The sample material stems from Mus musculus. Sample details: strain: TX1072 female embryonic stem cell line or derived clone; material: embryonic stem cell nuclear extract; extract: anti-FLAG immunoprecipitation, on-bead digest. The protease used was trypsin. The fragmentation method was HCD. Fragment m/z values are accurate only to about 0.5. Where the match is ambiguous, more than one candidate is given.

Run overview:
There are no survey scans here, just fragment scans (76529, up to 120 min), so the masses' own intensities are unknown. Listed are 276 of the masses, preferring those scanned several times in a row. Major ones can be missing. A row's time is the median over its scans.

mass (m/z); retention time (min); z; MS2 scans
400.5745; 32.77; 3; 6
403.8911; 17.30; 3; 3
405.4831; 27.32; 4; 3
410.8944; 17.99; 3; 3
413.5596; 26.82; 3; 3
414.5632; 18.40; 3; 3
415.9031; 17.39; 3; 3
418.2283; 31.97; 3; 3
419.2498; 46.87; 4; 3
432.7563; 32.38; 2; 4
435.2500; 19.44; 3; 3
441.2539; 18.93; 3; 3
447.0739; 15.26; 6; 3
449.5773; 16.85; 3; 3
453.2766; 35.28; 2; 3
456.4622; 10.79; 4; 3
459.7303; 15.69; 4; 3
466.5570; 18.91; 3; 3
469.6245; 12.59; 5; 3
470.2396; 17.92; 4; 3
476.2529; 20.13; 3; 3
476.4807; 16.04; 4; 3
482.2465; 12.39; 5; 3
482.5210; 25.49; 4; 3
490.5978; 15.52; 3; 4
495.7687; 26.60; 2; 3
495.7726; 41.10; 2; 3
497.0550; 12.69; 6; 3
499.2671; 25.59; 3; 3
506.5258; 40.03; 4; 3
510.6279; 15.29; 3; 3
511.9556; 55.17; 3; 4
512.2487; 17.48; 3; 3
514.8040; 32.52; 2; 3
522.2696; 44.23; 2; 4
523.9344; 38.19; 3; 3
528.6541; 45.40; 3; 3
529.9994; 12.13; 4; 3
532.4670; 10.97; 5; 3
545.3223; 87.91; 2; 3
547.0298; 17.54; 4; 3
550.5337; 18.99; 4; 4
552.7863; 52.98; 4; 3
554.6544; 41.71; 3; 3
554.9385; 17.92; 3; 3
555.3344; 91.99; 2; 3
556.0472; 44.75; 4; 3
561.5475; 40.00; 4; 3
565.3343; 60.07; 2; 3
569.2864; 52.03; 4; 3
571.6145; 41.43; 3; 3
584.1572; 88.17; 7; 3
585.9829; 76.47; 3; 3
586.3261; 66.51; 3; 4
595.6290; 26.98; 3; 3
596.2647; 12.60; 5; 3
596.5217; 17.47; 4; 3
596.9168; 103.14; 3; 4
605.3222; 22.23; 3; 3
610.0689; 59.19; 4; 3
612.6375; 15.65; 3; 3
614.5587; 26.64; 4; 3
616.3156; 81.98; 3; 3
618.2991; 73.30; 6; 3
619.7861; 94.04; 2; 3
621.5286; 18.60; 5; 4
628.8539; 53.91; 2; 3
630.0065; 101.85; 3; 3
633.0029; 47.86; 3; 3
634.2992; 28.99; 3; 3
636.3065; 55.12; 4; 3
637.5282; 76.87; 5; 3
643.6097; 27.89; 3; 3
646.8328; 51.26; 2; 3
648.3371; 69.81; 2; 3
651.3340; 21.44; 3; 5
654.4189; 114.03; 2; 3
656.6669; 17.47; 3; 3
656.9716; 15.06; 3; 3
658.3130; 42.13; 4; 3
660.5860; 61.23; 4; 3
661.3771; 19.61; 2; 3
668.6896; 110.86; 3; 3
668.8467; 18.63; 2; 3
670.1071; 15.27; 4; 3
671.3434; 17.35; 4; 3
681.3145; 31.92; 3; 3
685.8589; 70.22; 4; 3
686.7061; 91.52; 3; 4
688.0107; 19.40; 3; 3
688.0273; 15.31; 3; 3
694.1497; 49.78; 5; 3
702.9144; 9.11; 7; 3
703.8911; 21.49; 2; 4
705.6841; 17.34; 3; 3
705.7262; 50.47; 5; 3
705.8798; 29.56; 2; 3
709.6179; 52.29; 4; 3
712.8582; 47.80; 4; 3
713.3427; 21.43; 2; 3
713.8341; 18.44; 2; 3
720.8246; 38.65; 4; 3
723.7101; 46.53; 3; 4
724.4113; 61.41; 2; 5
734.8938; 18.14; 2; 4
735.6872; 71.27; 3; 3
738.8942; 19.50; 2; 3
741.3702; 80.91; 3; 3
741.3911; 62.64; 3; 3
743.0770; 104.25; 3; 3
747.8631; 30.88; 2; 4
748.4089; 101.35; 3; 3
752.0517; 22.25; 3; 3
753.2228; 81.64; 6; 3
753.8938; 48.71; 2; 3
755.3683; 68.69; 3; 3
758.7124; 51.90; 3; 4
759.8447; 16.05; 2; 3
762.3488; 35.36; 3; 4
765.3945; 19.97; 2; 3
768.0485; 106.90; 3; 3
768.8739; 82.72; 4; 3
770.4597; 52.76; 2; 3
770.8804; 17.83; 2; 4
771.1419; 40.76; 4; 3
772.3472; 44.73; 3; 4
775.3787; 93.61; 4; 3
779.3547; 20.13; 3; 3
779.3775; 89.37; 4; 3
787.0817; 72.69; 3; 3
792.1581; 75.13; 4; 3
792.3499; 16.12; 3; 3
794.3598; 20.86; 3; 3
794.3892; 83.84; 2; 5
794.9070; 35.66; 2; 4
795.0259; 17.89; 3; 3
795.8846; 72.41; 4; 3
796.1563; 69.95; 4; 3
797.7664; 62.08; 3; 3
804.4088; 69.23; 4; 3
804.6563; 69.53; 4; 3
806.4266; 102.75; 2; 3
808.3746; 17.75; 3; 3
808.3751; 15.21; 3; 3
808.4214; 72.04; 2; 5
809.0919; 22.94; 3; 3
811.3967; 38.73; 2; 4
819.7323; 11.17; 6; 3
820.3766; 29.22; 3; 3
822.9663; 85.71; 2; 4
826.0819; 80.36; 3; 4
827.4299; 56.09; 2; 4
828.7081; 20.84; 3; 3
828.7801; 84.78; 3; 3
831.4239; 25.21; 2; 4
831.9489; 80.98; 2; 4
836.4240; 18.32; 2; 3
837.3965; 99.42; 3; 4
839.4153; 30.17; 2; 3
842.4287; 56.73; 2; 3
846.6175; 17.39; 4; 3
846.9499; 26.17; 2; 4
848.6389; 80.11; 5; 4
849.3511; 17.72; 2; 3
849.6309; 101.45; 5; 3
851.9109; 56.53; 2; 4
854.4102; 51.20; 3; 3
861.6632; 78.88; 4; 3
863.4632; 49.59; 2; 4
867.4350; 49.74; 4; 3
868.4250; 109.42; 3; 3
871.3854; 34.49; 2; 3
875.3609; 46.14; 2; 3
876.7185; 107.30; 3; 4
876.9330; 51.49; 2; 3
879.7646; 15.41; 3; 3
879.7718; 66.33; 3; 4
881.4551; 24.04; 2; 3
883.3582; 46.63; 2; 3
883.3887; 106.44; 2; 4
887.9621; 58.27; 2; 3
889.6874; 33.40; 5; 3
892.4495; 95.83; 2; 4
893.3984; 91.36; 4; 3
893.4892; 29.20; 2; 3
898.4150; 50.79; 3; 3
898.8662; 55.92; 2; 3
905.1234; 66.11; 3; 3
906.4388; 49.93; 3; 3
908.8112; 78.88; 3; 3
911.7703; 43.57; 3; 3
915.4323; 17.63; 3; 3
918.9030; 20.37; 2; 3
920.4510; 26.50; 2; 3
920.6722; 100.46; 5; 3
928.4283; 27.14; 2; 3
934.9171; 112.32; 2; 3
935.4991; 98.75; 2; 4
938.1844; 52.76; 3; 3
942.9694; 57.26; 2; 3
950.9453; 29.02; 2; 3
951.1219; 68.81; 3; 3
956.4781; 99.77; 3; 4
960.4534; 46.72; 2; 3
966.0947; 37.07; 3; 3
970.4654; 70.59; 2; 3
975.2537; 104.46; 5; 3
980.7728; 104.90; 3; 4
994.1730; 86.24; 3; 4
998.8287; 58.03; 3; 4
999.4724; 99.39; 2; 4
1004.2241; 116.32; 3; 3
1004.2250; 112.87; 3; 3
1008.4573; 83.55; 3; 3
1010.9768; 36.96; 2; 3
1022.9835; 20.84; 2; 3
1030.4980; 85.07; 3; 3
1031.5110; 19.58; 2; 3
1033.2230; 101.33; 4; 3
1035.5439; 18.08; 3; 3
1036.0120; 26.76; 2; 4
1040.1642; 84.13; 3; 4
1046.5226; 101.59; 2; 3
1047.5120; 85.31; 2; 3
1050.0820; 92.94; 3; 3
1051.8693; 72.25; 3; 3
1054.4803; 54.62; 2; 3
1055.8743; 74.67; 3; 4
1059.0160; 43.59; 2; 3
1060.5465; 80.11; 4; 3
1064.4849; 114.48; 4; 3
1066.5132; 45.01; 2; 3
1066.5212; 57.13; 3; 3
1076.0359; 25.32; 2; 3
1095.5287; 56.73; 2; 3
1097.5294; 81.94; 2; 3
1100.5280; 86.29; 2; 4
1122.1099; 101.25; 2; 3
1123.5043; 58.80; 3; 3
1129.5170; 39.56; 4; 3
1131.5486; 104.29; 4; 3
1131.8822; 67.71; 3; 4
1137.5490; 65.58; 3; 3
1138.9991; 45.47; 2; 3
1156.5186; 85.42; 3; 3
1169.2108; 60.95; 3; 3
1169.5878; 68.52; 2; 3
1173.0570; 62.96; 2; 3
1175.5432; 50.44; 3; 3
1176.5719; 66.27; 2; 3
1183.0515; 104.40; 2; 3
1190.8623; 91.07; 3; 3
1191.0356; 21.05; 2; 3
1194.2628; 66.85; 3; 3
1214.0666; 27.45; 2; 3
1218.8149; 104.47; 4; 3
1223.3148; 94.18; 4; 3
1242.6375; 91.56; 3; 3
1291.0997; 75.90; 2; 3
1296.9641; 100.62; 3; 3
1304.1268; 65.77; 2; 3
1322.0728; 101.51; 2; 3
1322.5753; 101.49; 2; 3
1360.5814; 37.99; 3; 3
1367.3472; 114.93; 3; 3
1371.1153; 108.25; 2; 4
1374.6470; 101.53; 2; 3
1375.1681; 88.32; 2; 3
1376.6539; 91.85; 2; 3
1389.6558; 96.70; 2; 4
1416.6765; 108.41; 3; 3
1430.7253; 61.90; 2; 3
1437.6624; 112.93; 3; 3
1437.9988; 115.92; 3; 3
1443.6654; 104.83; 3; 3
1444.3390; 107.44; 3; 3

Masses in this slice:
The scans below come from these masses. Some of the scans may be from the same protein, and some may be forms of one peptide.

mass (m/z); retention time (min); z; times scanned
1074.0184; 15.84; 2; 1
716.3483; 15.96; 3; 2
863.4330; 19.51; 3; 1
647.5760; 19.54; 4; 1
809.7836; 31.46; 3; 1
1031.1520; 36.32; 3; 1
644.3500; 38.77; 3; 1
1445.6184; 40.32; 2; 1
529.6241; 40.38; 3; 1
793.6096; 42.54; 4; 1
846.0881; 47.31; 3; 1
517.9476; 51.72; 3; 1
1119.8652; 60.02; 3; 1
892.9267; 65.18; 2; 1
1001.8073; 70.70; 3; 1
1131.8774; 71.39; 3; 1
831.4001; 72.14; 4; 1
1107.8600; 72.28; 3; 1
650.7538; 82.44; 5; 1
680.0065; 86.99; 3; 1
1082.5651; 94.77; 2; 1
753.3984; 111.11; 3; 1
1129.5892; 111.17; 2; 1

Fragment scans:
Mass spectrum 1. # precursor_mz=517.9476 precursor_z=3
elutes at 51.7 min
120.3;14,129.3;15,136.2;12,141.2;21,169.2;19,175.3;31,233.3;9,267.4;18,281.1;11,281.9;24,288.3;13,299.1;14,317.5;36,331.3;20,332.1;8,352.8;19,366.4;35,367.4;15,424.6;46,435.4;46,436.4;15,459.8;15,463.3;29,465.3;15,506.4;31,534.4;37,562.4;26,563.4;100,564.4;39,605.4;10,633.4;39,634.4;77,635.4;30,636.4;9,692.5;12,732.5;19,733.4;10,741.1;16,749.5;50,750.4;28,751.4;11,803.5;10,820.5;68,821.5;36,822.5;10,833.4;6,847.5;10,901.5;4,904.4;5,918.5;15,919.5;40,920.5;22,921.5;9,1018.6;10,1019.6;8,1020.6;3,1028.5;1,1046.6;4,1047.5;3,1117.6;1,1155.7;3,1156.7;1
Assigned peaks: 175.3 -> y1 +R; 288.3 -> y2 +L; 435.4 -> y3 +F; 506.4 -> y4 +A; 563.4 -> y5 +G; 634.4 -> y6 +A; 749.5 -> y7 +D; 820.5 -> y8 +A; 919.5 -> y9 +V; 1018.6 -> y10 +V; 1155.7 -> y11 +H; 692.5 -> y13(2+) +VE; 741.1 -> y14(2+) +P; 169.2 -> b2 +AP; 534.4 -> b5 +VEH; 633.4 -> b6 +V; 317.5 -> b6(2+); 732.5 -> b7 +V; 803.5 -> b8 +A; 918.5 -> b9 +D; 459.8 -> b9(2+); 1046.6 -> b11 +AG; 1117.6 -> b12 +A; 901.5 -> y9-H2O; 1028.5 -> b11-H2O; 141.2 -> a2; 605.4 -> a6; 366.4 -> y7-H2O(2+) or b7(2+); 120.3 -> imm. F; 436.4 -> y3 13C; 564.4 -> y5 13C; 635.4 -> y6 13C; 733.4 -> b7 13C; 750.4 -> y7 13C; 821.5 -> y8 13C; 920.5 -> y9 13C; 1019.6 -> y10 13C; 1047.5 -> b11 13C; 1156.7 -> y11 13C
Proposed sequence: APVEHVVADAGAFLR (secure, 99%)

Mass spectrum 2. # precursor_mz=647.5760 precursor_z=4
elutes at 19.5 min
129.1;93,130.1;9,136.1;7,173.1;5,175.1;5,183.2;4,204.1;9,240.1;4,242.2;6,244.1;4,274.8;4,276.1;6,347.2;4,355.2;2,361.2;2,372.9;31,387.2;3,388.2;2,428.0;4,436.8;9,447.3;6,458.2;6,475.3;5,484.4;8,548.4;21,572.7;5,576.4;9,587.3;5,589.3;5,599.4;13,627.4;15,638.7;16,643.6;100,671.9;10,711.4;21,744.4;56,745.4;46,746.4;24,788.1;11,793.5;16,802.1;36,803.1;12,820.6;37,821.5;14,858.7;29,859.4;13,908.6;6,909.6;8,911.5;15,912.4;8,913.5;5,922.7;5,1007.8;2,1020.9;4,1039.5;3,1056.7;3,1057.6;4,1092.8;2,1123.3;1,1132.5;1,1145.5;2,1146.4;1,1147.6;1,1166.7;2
Assigned peaks: 204.1 -> y2 +GK; 447.3 -> y5 +GGE; 576.4 -> y6 +E; 820.6 -> y23(3+); 244.1 -> b2 +KD; 458.2 -> b4 +VD; 671.9 -> b12(2+); 802.1 -> b14(2+) +FL; 129.1 -> y1-H2O; 1056.7 -> y20-H2O(2+); 372.9 -> b7(2+) or y8(2+); 436.8 -> b8(2+) or y9(2+); 744.4 -> y8 or b7; 858.7 -> y16(2+) or b15(2+)
Proposed sequence: KDVDKGTQHSDMFLLKPAEGGEGK (secure, 99%)

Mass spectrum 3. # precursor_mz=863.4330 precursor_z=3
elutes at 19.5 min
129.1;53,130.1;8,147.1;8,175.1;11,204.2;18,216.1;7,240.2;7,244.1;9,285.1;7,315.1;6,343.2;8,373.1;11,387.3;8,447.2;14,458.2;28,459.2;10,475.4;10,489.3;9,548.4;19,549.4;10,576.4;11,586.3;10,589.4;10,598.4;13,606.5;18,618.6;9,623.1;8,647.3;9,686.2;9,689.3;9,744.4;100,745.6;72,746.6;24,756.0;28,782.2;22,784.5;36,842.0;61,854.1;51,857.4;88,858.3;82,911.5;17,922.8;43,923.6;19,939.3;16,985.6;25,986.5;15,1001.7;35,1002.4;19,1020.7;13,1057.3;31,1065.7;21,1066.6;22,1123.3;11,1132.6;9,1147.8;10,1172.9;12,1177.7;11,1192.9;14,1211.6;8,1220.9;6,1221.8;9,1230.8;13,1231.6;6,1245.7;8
Assigned peaks: 147.1 -> y1 +K; 204.2 -> y2 +G; 447.2 -> y5 +GGE; 576.4 -> y6 +E; 647.3 -> y7 +A; 985.6 -> y10 +LKP; 1245.7 -> y12 +FL; 689.3 -> y13(2+) +M; 1001.7 -> y19(2+); 1065.7 -> y20(2+) +K; 1123.3 -> y21(2+) +D; 1172.9 -> y22(2+) +V; 782.2 -> y22(3+); 244.1 -> b2 +KD; 343.2 -> b3 +V; 458.2 -> b4 +D; 586.3 -> b5 +K; 1211.6 -> b11; 606.5 -> b11(2+); 1192.9 -> b22(2+); 129.1 -> y1-H2O; 216.1 -> a2; 744.4 -> y8 or b7; 922.8 -> y17(2+) or b16(2+); 857.4 -> parent-H2O(3+); 459.2 -> b4 13C; 986.5 -> y10 13C
Proposed sequence: KDVDKGTQHSDMFLLKPAEGGEGK as its M+1 isotope (secure, 99%)

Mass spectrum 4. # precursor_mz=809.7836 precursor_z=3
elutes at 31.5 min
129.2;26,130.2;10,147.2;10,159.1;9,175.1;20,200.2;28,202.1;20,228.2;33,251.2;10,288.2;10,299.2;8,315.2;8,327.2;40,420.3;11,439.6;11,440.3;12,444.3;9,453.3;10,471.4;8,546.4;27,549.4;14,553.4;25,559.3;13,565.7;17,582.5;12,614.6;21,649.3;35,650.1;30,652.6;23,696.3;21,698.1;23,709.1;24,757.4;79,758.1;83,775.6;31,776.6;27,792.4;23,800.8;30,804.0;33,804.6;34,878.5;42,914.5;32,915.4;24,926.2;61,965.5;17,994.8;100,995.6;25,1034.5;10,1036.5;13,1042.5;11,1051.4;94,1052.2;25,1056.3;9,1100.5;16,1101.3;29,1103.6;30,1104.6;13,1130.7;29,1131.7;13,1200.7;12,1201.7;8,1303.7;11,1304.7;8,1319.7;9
Assigned peaks: 175.1 -> y1 +R; 553.4 -> y4 +LQH; 878.5 -> y7 +PLD; 1103.6 -> y9 +PQ; 1200.7 -> y10 +P; 649.3 -> y11(2+) +P; 926.2 -> y17(2+); 1051.4 -> y19(2+) +LH; 1100.5 -> y20(2+) +V; 228.2 -> b2 +NL; 327.2 -> b3 +V; 453.3 -> b8(2+); 1130.7 -> b11 +PGA; 614.6 -> b12(2+) +P; 775.6 -> b15(2+) +PPQ; 559.3 -> b5-H2O; 200.2 -> a2; 299.2 -> a3; 549.4 -> a5; 440.3 -> y3 or b4; 994.8 -> y18(2+) or b19(2+); 804.0 -> parent-H2O(3+); 1104.6 -> y9 13C; 1131.7 -> b11 13C; 1201.7 -> y10 13C
Proposed sequence: NLVLHTARPGAPPPQPLDLQHR (secure, 99%)

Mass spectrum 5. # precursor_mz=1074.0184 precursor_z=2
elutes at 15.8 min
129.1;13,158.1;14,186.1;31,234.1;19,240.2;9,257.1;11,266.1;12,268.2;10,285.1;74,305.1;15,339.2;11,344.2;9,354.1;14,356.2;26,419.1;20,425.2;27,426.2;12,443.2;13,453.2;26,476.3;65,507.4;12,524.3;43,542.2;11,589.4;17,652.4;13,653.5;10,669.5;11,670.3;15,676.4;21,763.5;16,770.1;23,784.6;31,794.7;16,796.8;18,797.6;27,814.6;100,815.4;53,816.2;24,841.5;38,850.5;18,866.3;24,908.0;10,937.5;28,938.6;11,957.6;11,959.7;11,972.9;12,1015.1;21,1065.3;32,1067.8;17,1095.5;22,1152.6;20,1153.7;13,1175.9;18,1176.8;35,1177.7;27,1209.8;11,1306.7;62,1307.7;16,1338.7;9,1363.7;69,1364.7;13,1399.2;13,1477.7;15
Assigned peaks: 234.1 -> y2 +SK; 305.1 -> y3 +A; 419.1 -> y4 +N; 476.3 -> y5 +G; 589.4 -> y6 +I; 676.4 -> y7 +S; 763.5 -> y8 +S; 850.5 -> y9 +S; 937.5 -> y10 +S; 1095.5 -> y12 +GT; 1152.6 -> y13 +G; 1306.7 -> y15 +PG; 1363.7 -> y16 +G; 1477.7 -> y17 +N; 186.1 -> b2 +NA; 285.1 -> b3 +V; 356.2 -> b4 +A; 443.2 -> b5 +S; 542.2 -> b6 +V; 670.3 -> b7 +Q; 784.6 -> b8 +N; 841.5 -> b9 +G; 129.1 -> y1-H2O; 268.2 -> b3-NH3; 339.2 -> b4-NH3; 425.2 -> b5-H2O; 524.3 -> b6-H2O; 652.4 -> b7-H2O; 158.1 -> a2; 257.1 -> a3; 1065.3 -> parent-H2O(2+); 1153.7 -> y13 13C; 1307.7 -> y15 13C; 1364.7 -> y16 13C
Proposed sequence: NAVASVQNGPGGGTSSSSIGNASK (secure, 99%)

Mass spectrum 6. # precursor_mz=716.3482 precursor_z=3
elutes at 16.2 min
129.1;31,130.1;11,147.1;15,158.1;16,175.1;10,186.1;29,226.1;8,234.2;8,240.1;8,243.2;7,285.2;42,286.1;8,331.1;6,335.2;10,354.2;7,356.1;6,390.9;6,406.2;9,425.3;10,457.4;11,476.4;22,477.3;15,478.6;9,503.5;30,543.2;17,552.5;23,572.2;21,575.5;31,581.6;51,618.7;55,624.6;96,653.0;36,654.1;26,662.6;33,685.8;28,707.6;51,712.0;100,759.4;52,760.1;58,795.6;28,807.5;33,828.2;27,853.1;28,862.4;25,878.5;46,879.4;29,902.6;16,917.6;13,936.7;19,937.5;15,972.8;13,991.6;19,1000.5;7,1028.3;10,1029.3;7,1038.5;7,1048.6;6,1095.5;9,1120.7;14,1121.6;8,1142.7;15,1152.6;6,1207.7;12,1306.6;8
The same neutral mass as scan 5, at another charge and at about the same time. The peaks in common include that scan's b2, b3, b4, y2, y5, y12, y13 and y15.
Assigned peaks: 147.1 -> y1 +K; 234.2 -> y2 +S; 476.4 -> y5 +GNA; 1038.5 -> y11; 1095.5 -> y12 +G; 1152.6 -> y13 +G; 1306.6 -> y15 +PG; 853.1 -> y19(2+); 186.1 -> b2 +NA; 285.2 -> b3 +V; 356.1 -> b4 +A; 129.1 -> y1-H2O; 572.2 -> y6-NH3; 425.3 -> b5-H2O; 158.1 -> a2
Proposed sequence: NAVASVQNGPGGGTSSSSIGNASK (secure, 99%)

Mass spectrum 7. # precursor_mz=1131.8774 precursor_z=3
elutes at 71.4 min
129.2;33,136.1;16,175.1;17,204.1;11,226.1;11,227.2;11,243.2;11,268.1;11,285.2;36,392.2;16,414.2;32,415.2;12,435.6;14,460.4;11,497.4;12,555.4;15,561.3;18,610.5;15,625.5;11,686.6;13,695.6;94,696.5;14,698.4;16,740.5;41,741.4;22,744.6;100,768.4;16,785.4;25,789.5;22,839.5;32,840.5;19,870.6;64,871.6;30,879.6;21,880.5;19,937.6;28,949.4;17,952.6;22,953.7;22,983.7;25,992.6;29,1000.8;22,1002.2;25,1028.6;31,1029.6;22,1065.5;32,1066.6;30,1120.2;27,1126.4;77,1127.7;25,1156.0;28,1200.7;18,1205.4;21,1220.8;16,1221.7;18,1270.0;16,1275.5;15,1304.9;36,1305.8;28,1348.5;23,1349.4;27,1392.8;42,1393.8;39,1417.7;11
Assigned peaks: 204.1 -> y2 +GK; 392.2 -> y4 +ST; 555.4 -> y5 +Y; 740.5 -> y7 +GQ; 839.5 -> y8 +V; 952.6 -> y9 +L; 1065.5 -> y10 +L; 1392.8 -> y13 +PMV; 695.6 -> y19(3+); 1304.9 -> y24(2+); 870.6 -> y24(3+); 285.2 -> b2 +FH; 414.2 -> b3 +E; 561.3 -> b4 +F; 698.4 -> b5 +H; 785.4 -> b6 +S; 937.6 -> b16(2+); 625.5 -> b16(3+); 129.2 -> y1-H2O; 992.6 -> b17-H2O(2+); 136.1 -> imm. Y; 415.2 -> b3 13C; 741.4 -> y7 13C; 840.5 -> y8 13C; 1393.8 -> y13 13C
Proposed sequence: FHEFHSPALEDADFDN(deam)KPMVLLVGQYSTGK (favoured, 75%); else FHEFHSPALEDADFDNKPMVLLVGQYSTGK as its M+1 isotope (outside chance, 10%)
Deamidation and a 13C precursor both add about 1 Da.

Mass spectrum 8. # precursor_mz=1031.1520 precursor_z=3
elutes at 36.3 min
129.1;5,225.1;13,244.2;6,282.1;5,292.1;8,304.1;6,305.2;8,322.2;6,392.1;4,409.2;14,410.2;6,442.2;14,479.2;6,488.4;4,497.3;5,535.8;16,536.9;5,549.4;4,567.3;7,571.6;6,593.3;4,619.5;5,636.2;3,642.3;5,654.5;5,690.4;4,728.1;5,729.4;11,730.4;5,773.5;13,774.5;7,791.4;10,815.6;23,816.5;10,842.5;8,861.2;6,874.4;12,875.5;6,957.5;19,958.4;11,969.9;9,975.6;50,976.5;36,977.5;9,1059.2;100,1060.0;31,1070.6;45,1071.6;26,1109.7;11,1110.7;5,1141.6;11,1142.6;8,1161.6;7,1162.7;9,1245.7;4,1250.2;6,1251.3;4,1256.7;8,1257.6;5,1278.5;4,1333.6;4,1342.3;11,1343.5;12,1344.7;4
Assigned peaks: 305.2 -> y3 +SAK; 442.2 -> y4 +H; 642.3 -> y6 +TV; 729.4 -> y7 +S; 842.5 -> y8 +L; 1070.6 -> y10 +PM; 535.8 -> y10(2+); 1141.6 -> y11 +A; 1343.5 -> y13 +SD; 1059.2 -> y21(2+); 1109.7 -> y22(2+) +T; 1250.2 -> y25(2+) +PIA; 1342.3 -> y27(2+) +PS; 969.9 -> y29(3+) +HS; 322.2 -> b3 +SPH; 409.2 -> b4 +S; 593.3 -> b6 +PS; 690.4 -> b7 +P; 874.4 -> b9 +IA; 975.6 -> b10 +T; 129.1 -> y1-H2O; 304.1 -> b3-H2O; 957.5 -> b10-H2O; 1256.7 -> y12 or b13; 730.4 -> y7 13C; 875.5 -> b9 13C; 958.4 -> b10-H2O 13C; 976.5 -> b10 13C; 1071.6 -> y10 13C; 1142.6 -> y11 13C; 1344.7 -> y13 13C
Proposed sequence: SPHSPSPIATPPSQSSSCSDAPMLSTVHSAK (secure, 99%)

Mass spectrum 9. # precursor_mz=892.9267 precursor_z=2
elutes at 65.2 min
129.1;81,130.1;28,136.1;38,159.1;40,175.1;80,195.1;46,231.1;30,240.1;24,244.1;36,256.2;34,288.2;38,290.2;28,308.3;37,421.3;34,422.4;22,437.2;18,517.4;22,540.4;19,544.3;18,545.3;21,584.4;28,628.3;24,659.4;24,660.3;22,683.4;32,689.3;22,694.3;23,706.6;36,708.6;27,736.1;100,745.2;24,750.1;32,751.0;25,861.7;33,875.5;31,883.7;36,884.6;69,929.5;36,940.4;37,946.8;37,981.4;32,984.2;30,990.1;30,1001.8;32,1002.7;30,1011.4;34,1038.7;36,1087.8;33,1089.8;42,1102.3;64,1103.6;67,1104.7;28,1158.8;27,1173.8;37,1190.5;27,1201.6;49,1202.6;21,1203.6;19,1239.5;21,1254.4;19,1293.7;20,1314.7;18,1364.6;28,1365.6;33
Assigned peaks: 175.1 -> y1 +R; 694.3 -> y6; 1102.3 -> y10; 1201.6 -> y11 +V; 1364.6 -> y12 +Y; 195.1 -> b2 +HG; 308.3 -> b3 +L; 421.3 -> b4 +L; 584.4 -> b5 +Y; 683.4 -> b6 +V; 290.2 -> y2 or b3-H2O; 883.7 -> parent-H2O(2+); 136.1 -> imm. Y; 1202.6 -> y11 13C
Proposed sequence: HGLLYVYGGMFEAGDR (secure, 99%)

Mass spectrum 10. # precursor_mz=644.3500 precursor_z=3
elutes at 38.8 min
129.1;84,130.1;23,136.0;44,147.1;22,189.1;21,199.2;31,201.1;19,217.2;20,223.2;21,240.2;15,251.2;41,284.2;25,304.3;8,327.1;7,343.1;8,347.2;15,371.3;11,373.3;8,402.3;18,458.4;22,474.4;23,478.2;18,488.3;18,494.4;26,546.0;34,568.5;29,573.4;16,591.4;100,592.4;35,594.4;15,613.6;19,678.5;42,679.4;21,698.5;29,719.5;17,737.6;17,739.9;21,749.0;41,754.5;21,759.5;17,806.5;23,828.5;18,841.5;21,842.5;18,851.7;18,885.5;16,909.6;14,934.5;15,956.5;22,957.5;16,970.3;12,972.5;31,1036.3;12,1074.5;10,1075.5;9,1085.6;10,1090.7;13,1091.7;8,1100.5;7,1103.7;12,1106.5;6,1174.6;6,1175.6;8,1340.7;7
Assigned peaks: 147.1 -> y1 +K; 284.2 -> y2 +H; 494.4 -> y4 +PL; 591.4 -> y5 +P; 678.5 -> y6 +S; 841.5 -> y7 +Y; 956.5 -> y8 +D; 1103.7 -> y9 +F; 737.6 -> y12(2+) +KEL; 217.2 -> b2 +SE; 458.4 -> b4 +KL; 828.5 -> b7 +KEL; 488.3 -> b8(2+) +F; 1090.7 -> b9 +D; 546.0 -> b9(2+); 1340.7 -> b11 +YS; 719.5 -> b12(2+) +P; 129.1 -> y1-H2O; 573.4 -> y5-H2O; 1085.6 -> y9-H2O; 327.1 -> b3-H2O; 568.5 -> b5-H2O; 189.1 -> a2; 199.2 -> b2-H2O or y3(2+); 136.0 -> imm. Y; 592.4 -> y5 13C; 679.4 -> y6 13C; 957.5 -> y8 13C; 1091.7 -> b9 13C
Proposed sequence: SEKLKELFDYSPPLHK (secure, 99%)

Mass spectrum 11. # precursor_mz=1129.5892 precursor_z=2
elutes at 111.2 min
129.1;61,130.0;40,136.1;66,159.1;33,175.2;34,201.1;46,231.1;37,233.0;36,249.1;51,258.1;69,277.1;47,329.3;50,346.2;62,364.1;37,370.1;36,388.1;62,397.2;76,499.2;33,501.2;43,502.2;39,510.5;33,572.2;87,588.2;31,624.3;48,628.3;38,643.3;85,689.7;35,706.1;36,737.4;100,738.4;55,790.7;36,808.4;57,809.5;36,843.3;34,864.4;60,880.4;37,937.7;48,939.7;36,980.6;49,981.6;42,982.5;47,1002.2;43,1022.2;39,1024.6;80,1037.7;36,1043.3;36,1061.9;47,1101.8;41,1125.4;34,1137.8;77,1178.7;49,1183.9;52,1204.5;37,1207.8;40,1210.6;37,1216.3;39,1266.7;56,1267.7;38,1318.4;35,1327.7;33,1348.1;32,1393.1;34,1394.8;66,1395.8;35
Assigned peaks: 397.2 -> y3 +SYK; 510.5 -> y4 +L; 624.3 -> y5 +N; 737.4 -> y6 +L; 937.7 -> y8 +SI; 1024.6 -> y9 +S; 1137.8 -> y10 +L; 1266.7 -> y11 +E; 1394.8 -> y12 +Q; 277.1 -> b2 +YL; 364.1 -> b3 +S; 864.4 -> b7; 129.1 -> y1-H2O; 346.2 -> b3-H2O; 249.1 -> a2; 738.4 -> y6 13C; 1267.7 -> y11 13C; 1395.8 -> y12 13C
Proposed sequence: YLSLQQMQELSSILNLSYK (secure, 99%)

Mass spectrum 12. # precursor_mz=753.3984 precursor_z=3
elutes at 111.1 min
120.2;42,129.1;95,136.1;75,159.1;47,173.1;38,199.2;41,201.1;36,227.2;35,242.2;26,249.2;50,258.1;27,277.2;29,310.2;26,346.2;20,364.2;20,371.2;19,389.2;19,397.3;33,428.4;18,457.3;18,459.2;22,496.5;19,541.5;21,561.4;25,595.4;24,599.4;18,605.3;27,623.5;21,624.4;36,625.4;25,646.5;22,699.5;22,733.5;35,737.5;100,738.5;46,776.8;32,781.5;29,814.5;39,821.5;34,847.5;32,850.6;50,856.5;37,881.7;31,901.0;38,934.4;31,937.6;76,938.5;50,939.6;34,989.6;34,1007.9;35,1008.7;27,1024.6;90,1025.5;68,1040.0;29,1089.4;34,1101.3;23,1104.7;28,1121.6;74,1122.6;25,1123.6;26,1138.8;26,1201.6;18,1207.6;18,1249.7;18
Same neutral mass as scan 11, in a different charge state and at about the same time. Shared peaks include that scan's b2, b3, y3, y5, y6, y8 and y9.
Assigned peaks: 310.2 -> y2 +YK; 397.3 -> y3 +S; 199.2 -> y3(2+); 624.4 -> y5 +NL; 737.5 -> y6 +L; 850.6 -> y7 +I; 937.6 -> y8 +S; 1024.6 -> y9 +S; 277.2 -> b2 +YL; 364.2 -> b3 +S; 605.3 -> b5 +LQ; 733.5 -> b6 +Q; 1121.6 -> b9 +MQE; 561.4 -> b9(2+); 129.1 -> y1-H2O; 1249.7 -> y11-NH3; 346.2 -> b3-H2O; 249.2 -> a2; 136.1 -> imm. Y; 738.5 -> y6 13C; 938.5 -> y8 13C; 1025.5 -> y9 13C; 1122.6 -> b9 13C
Proposed sequence: YLSLQQMQELSSILNLSYK (secure, 99%)

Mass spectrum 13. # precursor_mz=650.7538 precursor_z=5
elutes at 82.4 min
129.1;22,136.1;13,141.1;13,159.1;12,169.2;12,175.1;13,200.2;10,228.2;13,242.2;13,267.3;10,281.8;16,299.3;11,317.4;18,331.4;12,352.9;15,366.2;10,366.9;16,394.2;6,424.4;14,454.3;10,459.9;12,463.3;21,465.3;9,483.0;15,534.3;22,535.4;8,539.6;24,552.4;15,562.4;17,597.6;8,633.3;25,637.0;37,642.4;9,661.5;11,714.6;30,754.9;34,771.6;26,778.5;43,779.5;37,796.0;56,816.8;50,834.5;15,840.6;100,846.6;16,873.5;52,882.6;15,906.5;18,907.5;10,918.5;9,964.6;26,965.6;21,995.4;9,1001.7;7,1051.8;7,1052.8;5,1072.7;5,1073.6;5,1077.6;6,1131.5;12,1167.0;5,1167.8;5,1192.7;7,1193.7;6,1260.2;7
Compared with scan 1, the neutral mass is about 1697.91 Da heavier. The peaks in common include that scan's b2, b5, b6, b6(2+), b9, b9(2+) and y1.
Assigned peaks: 175.1 -> y1 +R; 552.4 -> y4 +YTI; 779.5 -> y6 +NI; 964.6 -> y8 +GK; 483.0 -> y8(2+); 1077.6 -> y9 +I; 539.6 -> y9(2+); 1192.7 -> y10 +D; 1131.5 -> y20(2+); 1167.0 -> y21(2+) +A; 778.5 -> y21(3+); 816.8 -> y22(3+) +D; 873.5 -> y24(3+) +VA; 906.5 -> y25(3+) +V; 169.2 -> b2 +AP; 534.3 -> b5 +VEH; 633.3 -> b6 +V; 317.4 -> b6(2+); 366.9 -> b7(2+) +V; 918.5 -> b9 +AD; 459.9 -> b9(2+); 141.1 -> a2; 136.1 -> imm. Y; 535.4 -> b5 13C; 1193.7 -> y10 13C
Proposed sequence: APVEHVVADAGAFLRDAPLQDIGKNIYTIR (secure, 99%)

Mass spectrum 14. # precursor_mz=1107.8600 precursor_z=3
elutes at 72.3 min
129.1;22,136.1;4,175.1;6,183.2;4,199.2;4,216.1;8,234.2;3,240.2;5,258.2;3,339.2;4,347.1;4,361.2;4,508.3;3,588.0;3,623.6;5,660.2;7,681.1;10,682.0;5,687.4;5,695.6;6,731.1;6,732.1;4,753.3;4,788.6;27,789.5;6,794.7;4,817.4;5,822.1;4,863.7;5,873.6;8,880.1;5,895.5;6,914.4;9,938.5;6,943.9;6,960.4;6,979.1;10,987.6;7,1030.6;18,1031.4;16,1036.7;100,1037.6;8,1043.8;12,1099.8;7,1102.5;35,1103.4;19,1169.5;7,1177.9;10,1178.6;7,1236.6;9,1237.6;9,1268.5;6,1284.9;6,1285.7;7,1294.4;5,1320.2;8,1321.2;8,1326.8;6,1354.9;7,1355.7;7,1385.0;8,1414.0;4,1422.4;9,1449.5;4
Assigned peaks: 175.1 -> y1 +R; 361.2 -> y2 +W; 508.3 -> y3 +F; 873.6 -> y6 +SFM; 960.4 -> y7 +S; 1236.6 -> y9 +EF; 1177.9 -> y20(2+); 1284.9 -> y22(2+) +VD; 1320.2 -> y23(2+) +A; 1385.0 -> y24(2+) +E; 216.1 -> b2 +SK; 695.6 -> b13(2+); 731.1 -> b14(2+) +A; 788.6 -> b15(2+) +D; 1043.8 -> b20(2+); 199.2 -> b2-NH3; 1030.6 -> y27-H2O(3+) or y27-NH3(3+)
Proposed sequence: SKPLQEAVDRGHAADGPENLEFSSFMFWR (secure, 98%)

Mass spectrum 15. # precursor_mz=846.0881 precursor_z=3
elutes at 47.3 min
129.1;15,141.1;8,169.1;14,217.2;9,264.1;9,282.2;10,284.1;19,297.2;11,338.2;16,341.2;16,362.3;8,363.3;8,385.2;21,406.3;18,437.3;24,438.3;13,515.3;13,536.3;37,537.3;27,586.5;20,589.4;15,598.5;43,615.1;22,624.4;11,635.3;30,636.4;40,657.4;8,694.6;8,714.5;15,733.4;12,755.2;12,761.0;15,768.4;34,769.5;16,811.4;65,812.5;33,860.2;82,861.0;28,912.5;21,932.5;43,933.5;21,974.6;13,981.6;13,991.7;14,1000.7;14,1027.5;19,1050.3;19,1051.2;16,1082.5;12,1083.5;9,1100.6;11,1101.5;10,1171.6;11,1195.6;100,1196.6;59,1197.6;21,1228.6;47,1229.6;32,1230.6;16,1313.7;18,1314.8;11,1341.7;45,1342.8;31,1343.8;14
Assigned peaks: 714.5 -> y7; 811.4 -> y8 +P; 406.3 -> y8(2+); 912.5 -> y9 +T; 1027.5 -> y10 +D; 1195.6 -> y12 +PA; 598.5 -> y12(2+); 932.5 -> b8; 515.3 -> b9(2+) +P; 1100.6 -> b10 +A; 1171.6 -> b11 +A; 586.5 -> b11(2+); 1228.6 -> b12 +G; 615.1 -> b12(2+); 1341.7 -> b13 +L; 589.4 -> y12-H2O(2+); 1082.5 -> b10-H2O; 129.1 -> a1; 812.5 -> y8 13C; 933.5 -> b8 13C; 1083.5 -> b10-H2O 13C; 1196.6 -> y12 13C; 1229.6 -> b12 13C; 1342.8 -> b13 13C
Proposed sequence: RVSMLSEEPAAGLPADTPGPAANER (secure, 99%)

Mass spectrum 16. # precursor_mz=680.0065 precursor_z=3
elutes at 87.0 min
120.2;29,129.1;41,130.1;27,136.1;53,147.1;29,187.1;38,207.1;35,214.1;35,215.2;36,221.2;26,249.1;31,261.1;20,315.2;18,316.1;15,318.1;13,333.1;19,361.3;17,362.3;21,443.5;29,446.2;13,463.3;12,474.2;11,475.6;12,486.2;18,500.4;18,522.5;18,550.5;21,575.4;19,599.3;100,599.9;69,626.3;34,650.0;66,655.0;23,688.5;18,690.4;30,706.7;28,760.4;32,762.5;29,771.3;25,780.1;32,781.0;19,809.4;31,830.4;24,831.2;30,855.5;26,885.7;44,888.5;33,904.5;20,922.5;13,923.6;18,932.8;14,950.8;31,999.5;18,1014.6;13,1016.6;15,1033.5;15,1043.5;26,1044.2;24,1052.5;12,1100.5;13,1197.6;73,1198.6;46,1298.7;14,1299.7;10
Assigned peaks: 147.1 -> y1 +K; 361.3 -> y3 +TL; 809.4 -> y6 +WDF; 1043.5 -> y8 +PH; 522.5 -> y8(2+); 1100.5 -> y9 +G; 1197.6 -> y10 +P; 599.3 -> y10(2+); 1298.7 -> y11 +T; 650.0 -> y11(2+); 706.7 -> y12(2+) +L; 780.1 -> y13(2+) +F; 129.1 -> y1-H2O; 214.1 -> b3-H2O; 830.4 -> y14(2+) or b15-H2O(2+); 120.2 -> imm. F; 1198.6 -> y10 13C; 1299.7 -> y11 13C
Proposed sequence: GSSFTFLTPGPHWDFTLK (secure, 99%)

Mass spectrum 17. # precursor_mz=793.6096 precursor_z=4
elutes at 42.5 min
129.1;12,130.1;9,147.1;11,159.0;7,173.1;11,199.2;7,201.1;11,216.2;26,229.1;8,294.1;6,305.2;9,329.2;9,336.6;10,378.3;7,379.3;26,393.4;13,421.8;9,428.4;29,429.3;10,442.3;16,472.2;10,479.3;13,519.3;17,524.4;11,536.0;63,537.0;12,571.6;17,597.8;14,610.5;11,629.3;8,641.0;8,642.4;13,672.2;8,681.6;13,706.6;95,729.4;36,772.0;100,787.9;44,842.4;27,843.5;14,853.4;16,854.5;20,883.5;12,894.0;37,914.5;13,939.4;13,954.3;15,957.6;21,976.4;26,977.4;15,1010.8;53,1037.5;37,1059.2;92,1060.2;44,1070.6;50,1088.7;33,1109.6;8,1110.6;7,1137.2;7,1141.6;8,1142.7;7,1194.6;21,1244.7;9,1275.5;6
Assigned peaks: 147.1 -> y1 +K; 305.2 -> y3 +SA; 442.3 -> y4 +H; 642.4 -> y6 +TV; 729.4 -> y7 +S; 842.4 -> y8 +L; 421.8 -> y8(2+); 1070.6 -> y10 +PM; 536.0 -> y10(2+); 1141.6 -> y11 +A; 571.6 -> y11(2+); 1010.8 -> y20(2+); 1059.2 -> y21(2+) +P; 706.6 -> y21(3+); 1109.6 -> y22(2+) +T; 883.5 -> b8; 954.3 -> b9 +A; 129.1 -> y1-H2O; 201.1 -> y2-NH3; 524.4 -> y5-NH3; 393.4 -> b8-H3PO4(2+); 957.6 -> b10-H3PO4; 1037.5 -> b10-H2O; 479.3 -> b10-H3PO4(2+); 294.1 -> a3; 672.2 -> b7-H3PO4 or y13(2+); 854.5 -> y17(2+) or b17-H2O(2+); 843.5 -> y8 13C; 1142.7 -> y11 13C
Proposed sequence: SPHS(ph)PSPIATPPSQSSSCSDAPMLSTVHSAK (uncertain, 40%); else SPHSPS(ph)PIATPPSQSSSCSDAPMLSTVHSAK (outside chance, 35%); else S(ph)PHSPSPIATPPSQSSSCSDAPMLSTVHSAK (outside chance, 20%)
These differ only in where the modification sits.

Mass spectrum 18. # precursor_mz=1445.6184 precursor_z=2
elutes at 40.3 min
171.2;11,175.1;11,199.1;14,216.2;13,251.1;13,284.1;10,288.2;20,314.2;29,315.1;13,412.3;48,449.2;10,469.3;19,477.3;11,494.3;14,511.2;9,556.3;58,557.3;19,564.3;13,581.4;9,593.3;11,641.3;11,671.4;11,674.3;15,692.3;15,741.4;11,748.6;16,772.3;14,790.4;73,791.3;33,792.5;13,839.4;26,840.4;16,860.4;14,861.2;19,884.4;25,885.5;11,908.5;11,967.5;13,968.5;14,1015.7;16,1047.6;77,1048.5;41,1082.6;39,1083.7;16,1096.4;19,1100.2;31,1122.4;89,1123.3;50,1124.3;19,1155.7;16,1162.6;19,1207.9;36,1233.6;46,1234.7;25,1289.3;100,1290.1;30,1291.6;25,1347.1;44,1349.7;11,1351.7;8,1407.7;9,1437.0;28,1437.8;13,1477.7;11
Assigned peaks: 412.3 -> y4; 469.3 -> y5 +G; 556.3 -> y6 +S; 671.4 -> y7 +D; 884.4 -> y9 +GR; 1047.6 -> y10 +Y; 1162.6 -> y11 +D; 1291.6 -> y12 +E; 1477.7 -> y14 +AD; 1100.2 -> y20(2+); 1207.9 -> y22(2+) +SQ; 1289.3 -> y23(2+) +Y; 199.1 -> b2 +VV; 314.2 -> b3 +D; 477.3 -> b4 +Y; 564.3 -> b5 +S; 692.3 -> b6 +Q; 839.4 -> b7 +F; 967.5 -> b8 +Q; 1096.4 -> b9 +E; 674.3 -> b6-H2O; 171.2 -> a2; 449.2 -> a4; 557.3 -> y6 13C; 840.4 -> b7 13C; 885.5 -> y9 13C; 1048.5 -> y10 13C
Proposed sequence: VVDYSQFQESDDADEDYGRDSGPPAK (secure, 99%)

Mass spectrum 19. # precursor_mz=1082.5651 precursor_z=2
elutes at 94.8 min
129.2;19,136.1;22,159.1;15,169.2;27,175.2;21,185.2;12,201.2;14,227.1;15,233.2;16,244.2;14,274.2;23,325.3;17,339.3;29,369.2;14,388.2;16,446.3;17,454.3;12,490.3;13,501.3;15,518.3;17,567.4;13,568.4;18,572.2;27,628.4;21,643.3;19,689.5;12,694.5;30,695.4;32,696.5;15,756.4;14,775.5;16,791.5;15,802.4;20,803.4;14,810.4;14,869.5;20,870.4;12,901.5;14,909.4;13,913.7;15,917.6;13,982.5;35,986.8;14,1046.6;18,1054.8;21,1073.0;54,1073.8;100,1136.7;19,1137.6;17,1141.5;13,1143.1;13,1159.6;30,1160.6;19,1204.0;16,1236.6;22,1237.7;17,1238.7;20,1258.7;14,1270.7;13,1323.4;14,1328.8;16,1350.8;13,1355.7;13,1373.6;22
Assigned peaks: 175.2 -> y1 +R; 274.2 -> y2 +V; 446.3 -> y4 +GD; 802.4 -> y7 +LQD; 917.6 -> y8 +D; 1046.6 -> y9 +E; 1159.6 -> y10 +L; 1258.7 -> y11 +V; 339.3 -> b3 +QPI; 1141.5 -> y10-H2O; 518.3 -> b5-NH3; 775.5 -> b7-NH3; 1073.0 -> parent-H2O(2+); 1160.6 -> y10 13C
Proposed sequence: QPIPVQELVLEDLQDGDVR as its M+1 isotope (uncertain, 55%); else Q(deam)PIPVQELVLEDLQDGDVR (outside chance, 20%); else QPIPVQ(deam)ELVLEDLQDGDVR (outside chance, 10%)

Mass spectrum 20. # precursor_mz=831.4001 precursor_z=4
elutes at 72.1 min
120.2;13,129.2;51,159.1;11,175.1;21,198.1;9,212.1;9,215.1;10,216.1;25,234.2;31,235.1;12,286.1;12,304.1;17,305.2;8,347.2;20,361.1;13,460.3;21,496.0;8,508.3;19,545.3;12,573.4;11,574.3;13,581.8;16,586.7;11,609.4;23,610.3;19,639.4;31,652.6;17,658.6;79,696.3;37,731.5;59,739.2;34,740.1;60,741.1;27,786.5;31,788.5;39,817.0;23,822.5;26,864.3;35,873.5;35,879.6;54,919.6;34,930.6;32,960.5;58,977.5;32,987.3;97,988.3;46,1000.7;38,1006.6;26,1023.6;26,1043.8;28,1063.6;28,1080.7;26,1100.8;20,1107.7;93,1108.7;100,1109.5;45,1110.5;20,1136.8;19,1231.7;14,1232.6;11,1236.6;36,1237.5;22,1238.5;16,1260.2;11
Assigned peaks: 175.1 -> y1 +R; 361.1 -> y2 +W; 508.3 -> y3 +F; 639.4 -> y4 +M; 786.5 -> y5 +F; 873.5 -> y6 +S; 960.5 -> y7 +S; 1107.7 -> y8 +F; 1236.6 -> y9 +E; 216.1 -> b2 +SK; 788.5 -> b15(2+); 817.0 -> b16(2+) +G; 987.3 -> b19(2+) +PEN; 658.6 -> b19(3+); 1043.8 -> b20(2+) +L; 696.3 -> b20(3+); 739.2 -> b21(3+) +E; 198.1 -> b2-H2O; 545.3 -> b16(3+) or y8-H2O(2+); 120.2 -> imm. F; 159.1 -> imm. W; 1237.5 -> y9 13C
Proposed sequence: SKPLQEAVDRGHAADGPENLEFSSFMFWR as its M+1 isotope (favoured, 75%); else SKPLQ(deam)EAVDRGHAADGPENLEFSSFMFWR (outside chance, 10%)
Deamidation and a 13C precursor both add about 1 Da.

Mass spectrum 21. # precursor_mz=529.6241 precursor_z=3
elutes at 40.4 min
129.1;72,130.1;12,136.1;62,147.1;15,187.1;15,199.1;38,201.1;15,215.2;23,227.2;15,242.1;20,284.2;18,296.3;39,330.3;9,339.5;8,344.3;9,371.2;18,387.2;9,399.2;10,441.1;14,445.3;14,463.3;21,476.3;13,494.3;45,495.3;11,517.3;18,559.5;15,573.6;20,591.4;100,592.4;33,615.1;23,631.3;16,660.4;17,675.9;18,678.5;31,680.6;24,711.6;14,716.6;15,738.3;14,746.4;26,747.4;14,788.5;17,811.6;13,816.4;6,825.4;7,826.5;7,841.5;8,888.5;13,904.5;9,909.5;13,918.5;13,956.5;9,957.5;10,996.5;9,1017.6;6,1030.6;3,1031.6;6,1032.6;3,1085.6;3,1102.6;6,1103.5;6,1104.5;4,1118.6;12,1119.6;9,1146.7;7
Relative to scan 10, this peptide measures about 344.18 Da lighter. Shared peaks include that scan's y1, y2, y4, y5, y6, y7 and y8. Shifted by that mass: scan 10's b9 to 746.4 (b6 here), b11 to 996.5 (b8 here).
Assigned peaks: 147.1 -> y1 +K; 284.2 -> y2 +H; 199.1 -> y3(2+) +L; 494.3 -> y4 +P; 591.4 -> y5 +P; 296.3 -> y5(2+); 678.5 -> y6 +S; 841.5 -> y7 +Y; 956.5 -> y8 +D; 242.1 -> b2 +LK; 371.2 -> b3 +E; 631.3 -> b5 +LF; 746.4 -> b6 +D; 909.5 -> b7 +Y; 996.5 -> b8 +S; 129.1 -> y1-H2O; 476.3 -> y4-H2O; 660.4 -> y6-H2O; 1085.6 -> y9-H2O; 136.1 -> imm. Y; 495.3 -> y4 13C; 592.4 -> y5 13C; 747.4 -> b6 13C
Proposed sequence: LKELFDYSPPLHK (secure, 99%)

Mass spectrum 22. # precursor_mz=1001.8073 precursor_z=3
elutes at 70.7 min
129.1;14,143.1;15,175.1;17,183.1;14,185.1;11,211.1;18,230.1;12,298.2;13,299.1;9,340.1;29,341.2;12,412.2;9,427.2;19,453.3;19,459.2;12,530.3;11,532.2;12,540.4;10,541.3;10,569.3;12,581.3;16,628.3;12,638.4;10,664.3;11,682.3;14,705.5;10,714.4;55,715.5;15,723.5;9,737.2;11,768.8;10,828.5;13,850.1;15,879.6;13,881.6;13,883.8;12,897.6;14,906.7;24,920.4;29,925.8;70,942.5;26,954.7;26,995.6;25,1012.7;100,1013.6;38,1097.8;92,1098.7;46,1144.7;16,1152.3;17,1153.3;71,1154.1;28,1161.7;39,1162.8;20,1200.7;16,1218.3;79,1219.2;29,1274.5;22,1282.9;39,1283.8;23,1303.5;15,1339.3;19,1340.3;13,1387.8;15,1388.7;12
Assigned peaks: 175.1 -> y1 +R; 459.2 -> y4 +GNL; 530.3 -> y5 +A; 714.4 -> y7 +PS; 828.5 -> y8 +N; 942.5 -> y9 +N; 1200.7 -> y11 +EE; 1303.5 -> y12 +C; 850.1 -> y15(2+) +HEE; 906.7 -> y16(2+) +L; 1012.7 -> y18(2+) +PD; 1097.8 -> y20(2+) +GL; 1161.7 -> y21(2+) +Q; 1218.3 -> y22(2+) +L; 1282.9 -> y23(2+) +E; 1339.3 -> y24(2+) +L; 1387.8 -> y25(2+) +P; 925.8 -> y25(3+); 143.1 -> b2 +AA; 230.1 -> b3 +S; 569.3 -> b6 +PLE; 682.3 -> b7 +L; 897.6 -> y16-H2O(2+); 412.2 -> a5; 715.5 -> y7 13C
Proposed sequence: AASPLELQGLPDLHEECEENNPSAGNLR (secure, 99%)

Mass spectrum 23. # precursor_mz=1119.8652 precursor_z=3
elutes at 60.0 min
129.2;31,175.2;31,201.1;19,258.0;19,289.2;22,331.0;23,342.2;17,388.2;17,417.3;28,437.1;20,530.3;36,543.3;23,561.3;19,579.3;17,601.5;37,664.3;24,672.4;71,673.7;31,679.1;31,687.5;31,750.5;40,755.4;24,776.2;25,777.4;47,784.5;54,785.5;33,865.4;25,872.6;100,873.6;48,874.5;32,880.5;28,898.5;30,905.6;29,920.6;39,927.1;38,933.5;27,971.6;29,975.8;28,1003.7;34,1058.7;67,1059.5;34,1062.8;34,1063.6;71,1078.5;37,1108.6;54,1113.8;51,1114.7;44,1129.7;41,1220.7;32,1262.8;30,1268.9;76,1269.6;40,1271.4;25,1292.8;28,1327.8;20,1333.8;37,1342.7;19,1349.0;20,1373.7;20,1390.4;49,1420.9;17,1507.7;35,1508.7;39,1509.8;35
Assigned peaks: 175.2 -> y1 +R; 289.2 -> y2 +N; 417.3 -> y3 +K; 530.3 -> y4 +I; 601.5 -> y5 +A; 672.4 -> y6 +A; 872.6 -> y8 +SL; 437.1 -> y8(2+); 971.6 -> y9 +V; 1058.7 -> y10 +S; 1373.7 -> y13 +GEE; 687.5 -> y13(2+); 1268.9 -> y22(2+); 927.1 -> y24(3+) +LE; 579.3 -> b6; 561.3 -> b6-H2O; 388.2 -> a5; 664.3 -> a7; 1113.8 -> parent-H2O(3+); 873.6 -> y8 13C; 1059.5 -> y10 13C
Proposed sequence: GLSASYLEPDRYDEEEEGEESVSLAAIKNR as its M+1 isotope (uncertain, 60%); else GLSASYLEPDR(cit)YDEEEEGEESVSLAAIKNR (outside chance, 25%)
Deamidation and a 13C precursor both add about 1 Da.

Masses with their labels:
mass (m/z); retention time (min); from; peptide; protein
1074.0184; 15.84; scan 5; NAVASVQNGPGGGTSSSSIGNASK; Thoc2
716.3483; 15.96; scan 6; NAVASVQNGPGGGTSSSSIGNASK; Thoc2
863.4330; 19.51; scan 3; KDVDKGTQHSDMFLLKPAEGGEGK as its M+1 isotope; Klhdc4
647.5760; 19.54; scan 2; KDVDKGTQHSDMFLLKPAEGGEGK; Klhdc4
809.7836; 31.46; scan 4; NLVLHTARPGAPPPQPLDLQHR; Hspg2
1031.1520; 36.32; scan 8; SPHSPSPIATPPSQSSSCSDAPMLSTVHSAK; Bclaf1
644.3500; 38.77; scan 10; SEKLKELFDYSPPLHK; Bclaf1
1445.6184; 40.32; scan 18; VVDYSQFQESDDADEDYGRDSGPPAK; Nucks1
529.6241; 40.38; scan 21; LKELFDYSPPLHK; Bclaf1
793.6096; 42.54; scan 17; SPHS(ph)PSPIATPPSQSSSCSDAPMLSTVHSAK (site uncertain); Bclaf1
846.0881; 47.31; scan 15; RVSMLSEEPAAGLPADTPGPAANER; Net1
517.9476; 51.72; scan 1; APVEHVVADAGAFLR; Nob1
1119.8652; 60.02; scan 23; GLSASYLEPDRYDEEEEGEESVSLAAIKNR as its M+1 isotope (uncertain); Leo1
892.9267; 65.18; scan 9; HGLLYVYGGMFEAGDR; Klhdc4
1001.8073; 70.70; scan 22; AASPLELQGLPDLHEECEENNPSAGNLR; Net1
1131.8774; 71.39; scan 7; FHEFHSPALEDADFDN(deam)KPMVLLVGQYSTGK (uncertain); Ehd1 (or a close relative)
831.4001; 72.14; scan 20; SKPLQEAVDRGHAADGPENLEFSSFMFWR as its M+1 isotope (uncertain); Nob1
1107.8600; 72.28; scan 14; SKPLQEAVDRGHAADGPENLEFSSFMFWR; Nob1
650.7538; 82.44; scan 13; APVEHVVADAGAFLRDAPLQDIGKNIYTIR; Nob1
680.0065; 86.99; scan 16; GSSFTFLTPGPHWDFTLK; Net1
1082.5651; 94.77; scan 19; QPIPVQELVLEDLQDGDVR as its M+1 isotope (modification uncertain); Net1
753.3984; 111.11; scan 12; YLSLQQMQELSSILNLSYK; Nanog
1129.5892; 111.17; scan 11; YLSLQQMQELSSILNLSYK; Nanog

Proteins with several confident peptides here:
- Scans 1, 13, 14 and 20: 3 peptides of RNA-binding protein NOB1 (Nob1, Q8BW10). These scans cover residues 2-31 and 134-162 of its 403 residues.
- Scans 2, 3 and 9: 2 peptides of Kelch domain-containing protein 4 (Klhdc4, Q921I2). These scans cover residues 257-280 and 441-456 of its 584 residues.
- Scans 8, 10, 17 and 21: 3 peptides of Bcl-2-associated transcription factor 1 (Bclaf1, Q8K019). These scans cover residues 224-254 and 500-515 of its 919 residues.
- Scans 15, 16, 19 and 22: 4 peptides of Neuroepithelial cell-transforming gene 1 protein (Net1, Q9Z206). These scans cover residues 19-43, 49-66, 429-447 and 506-533 of its 595 residues.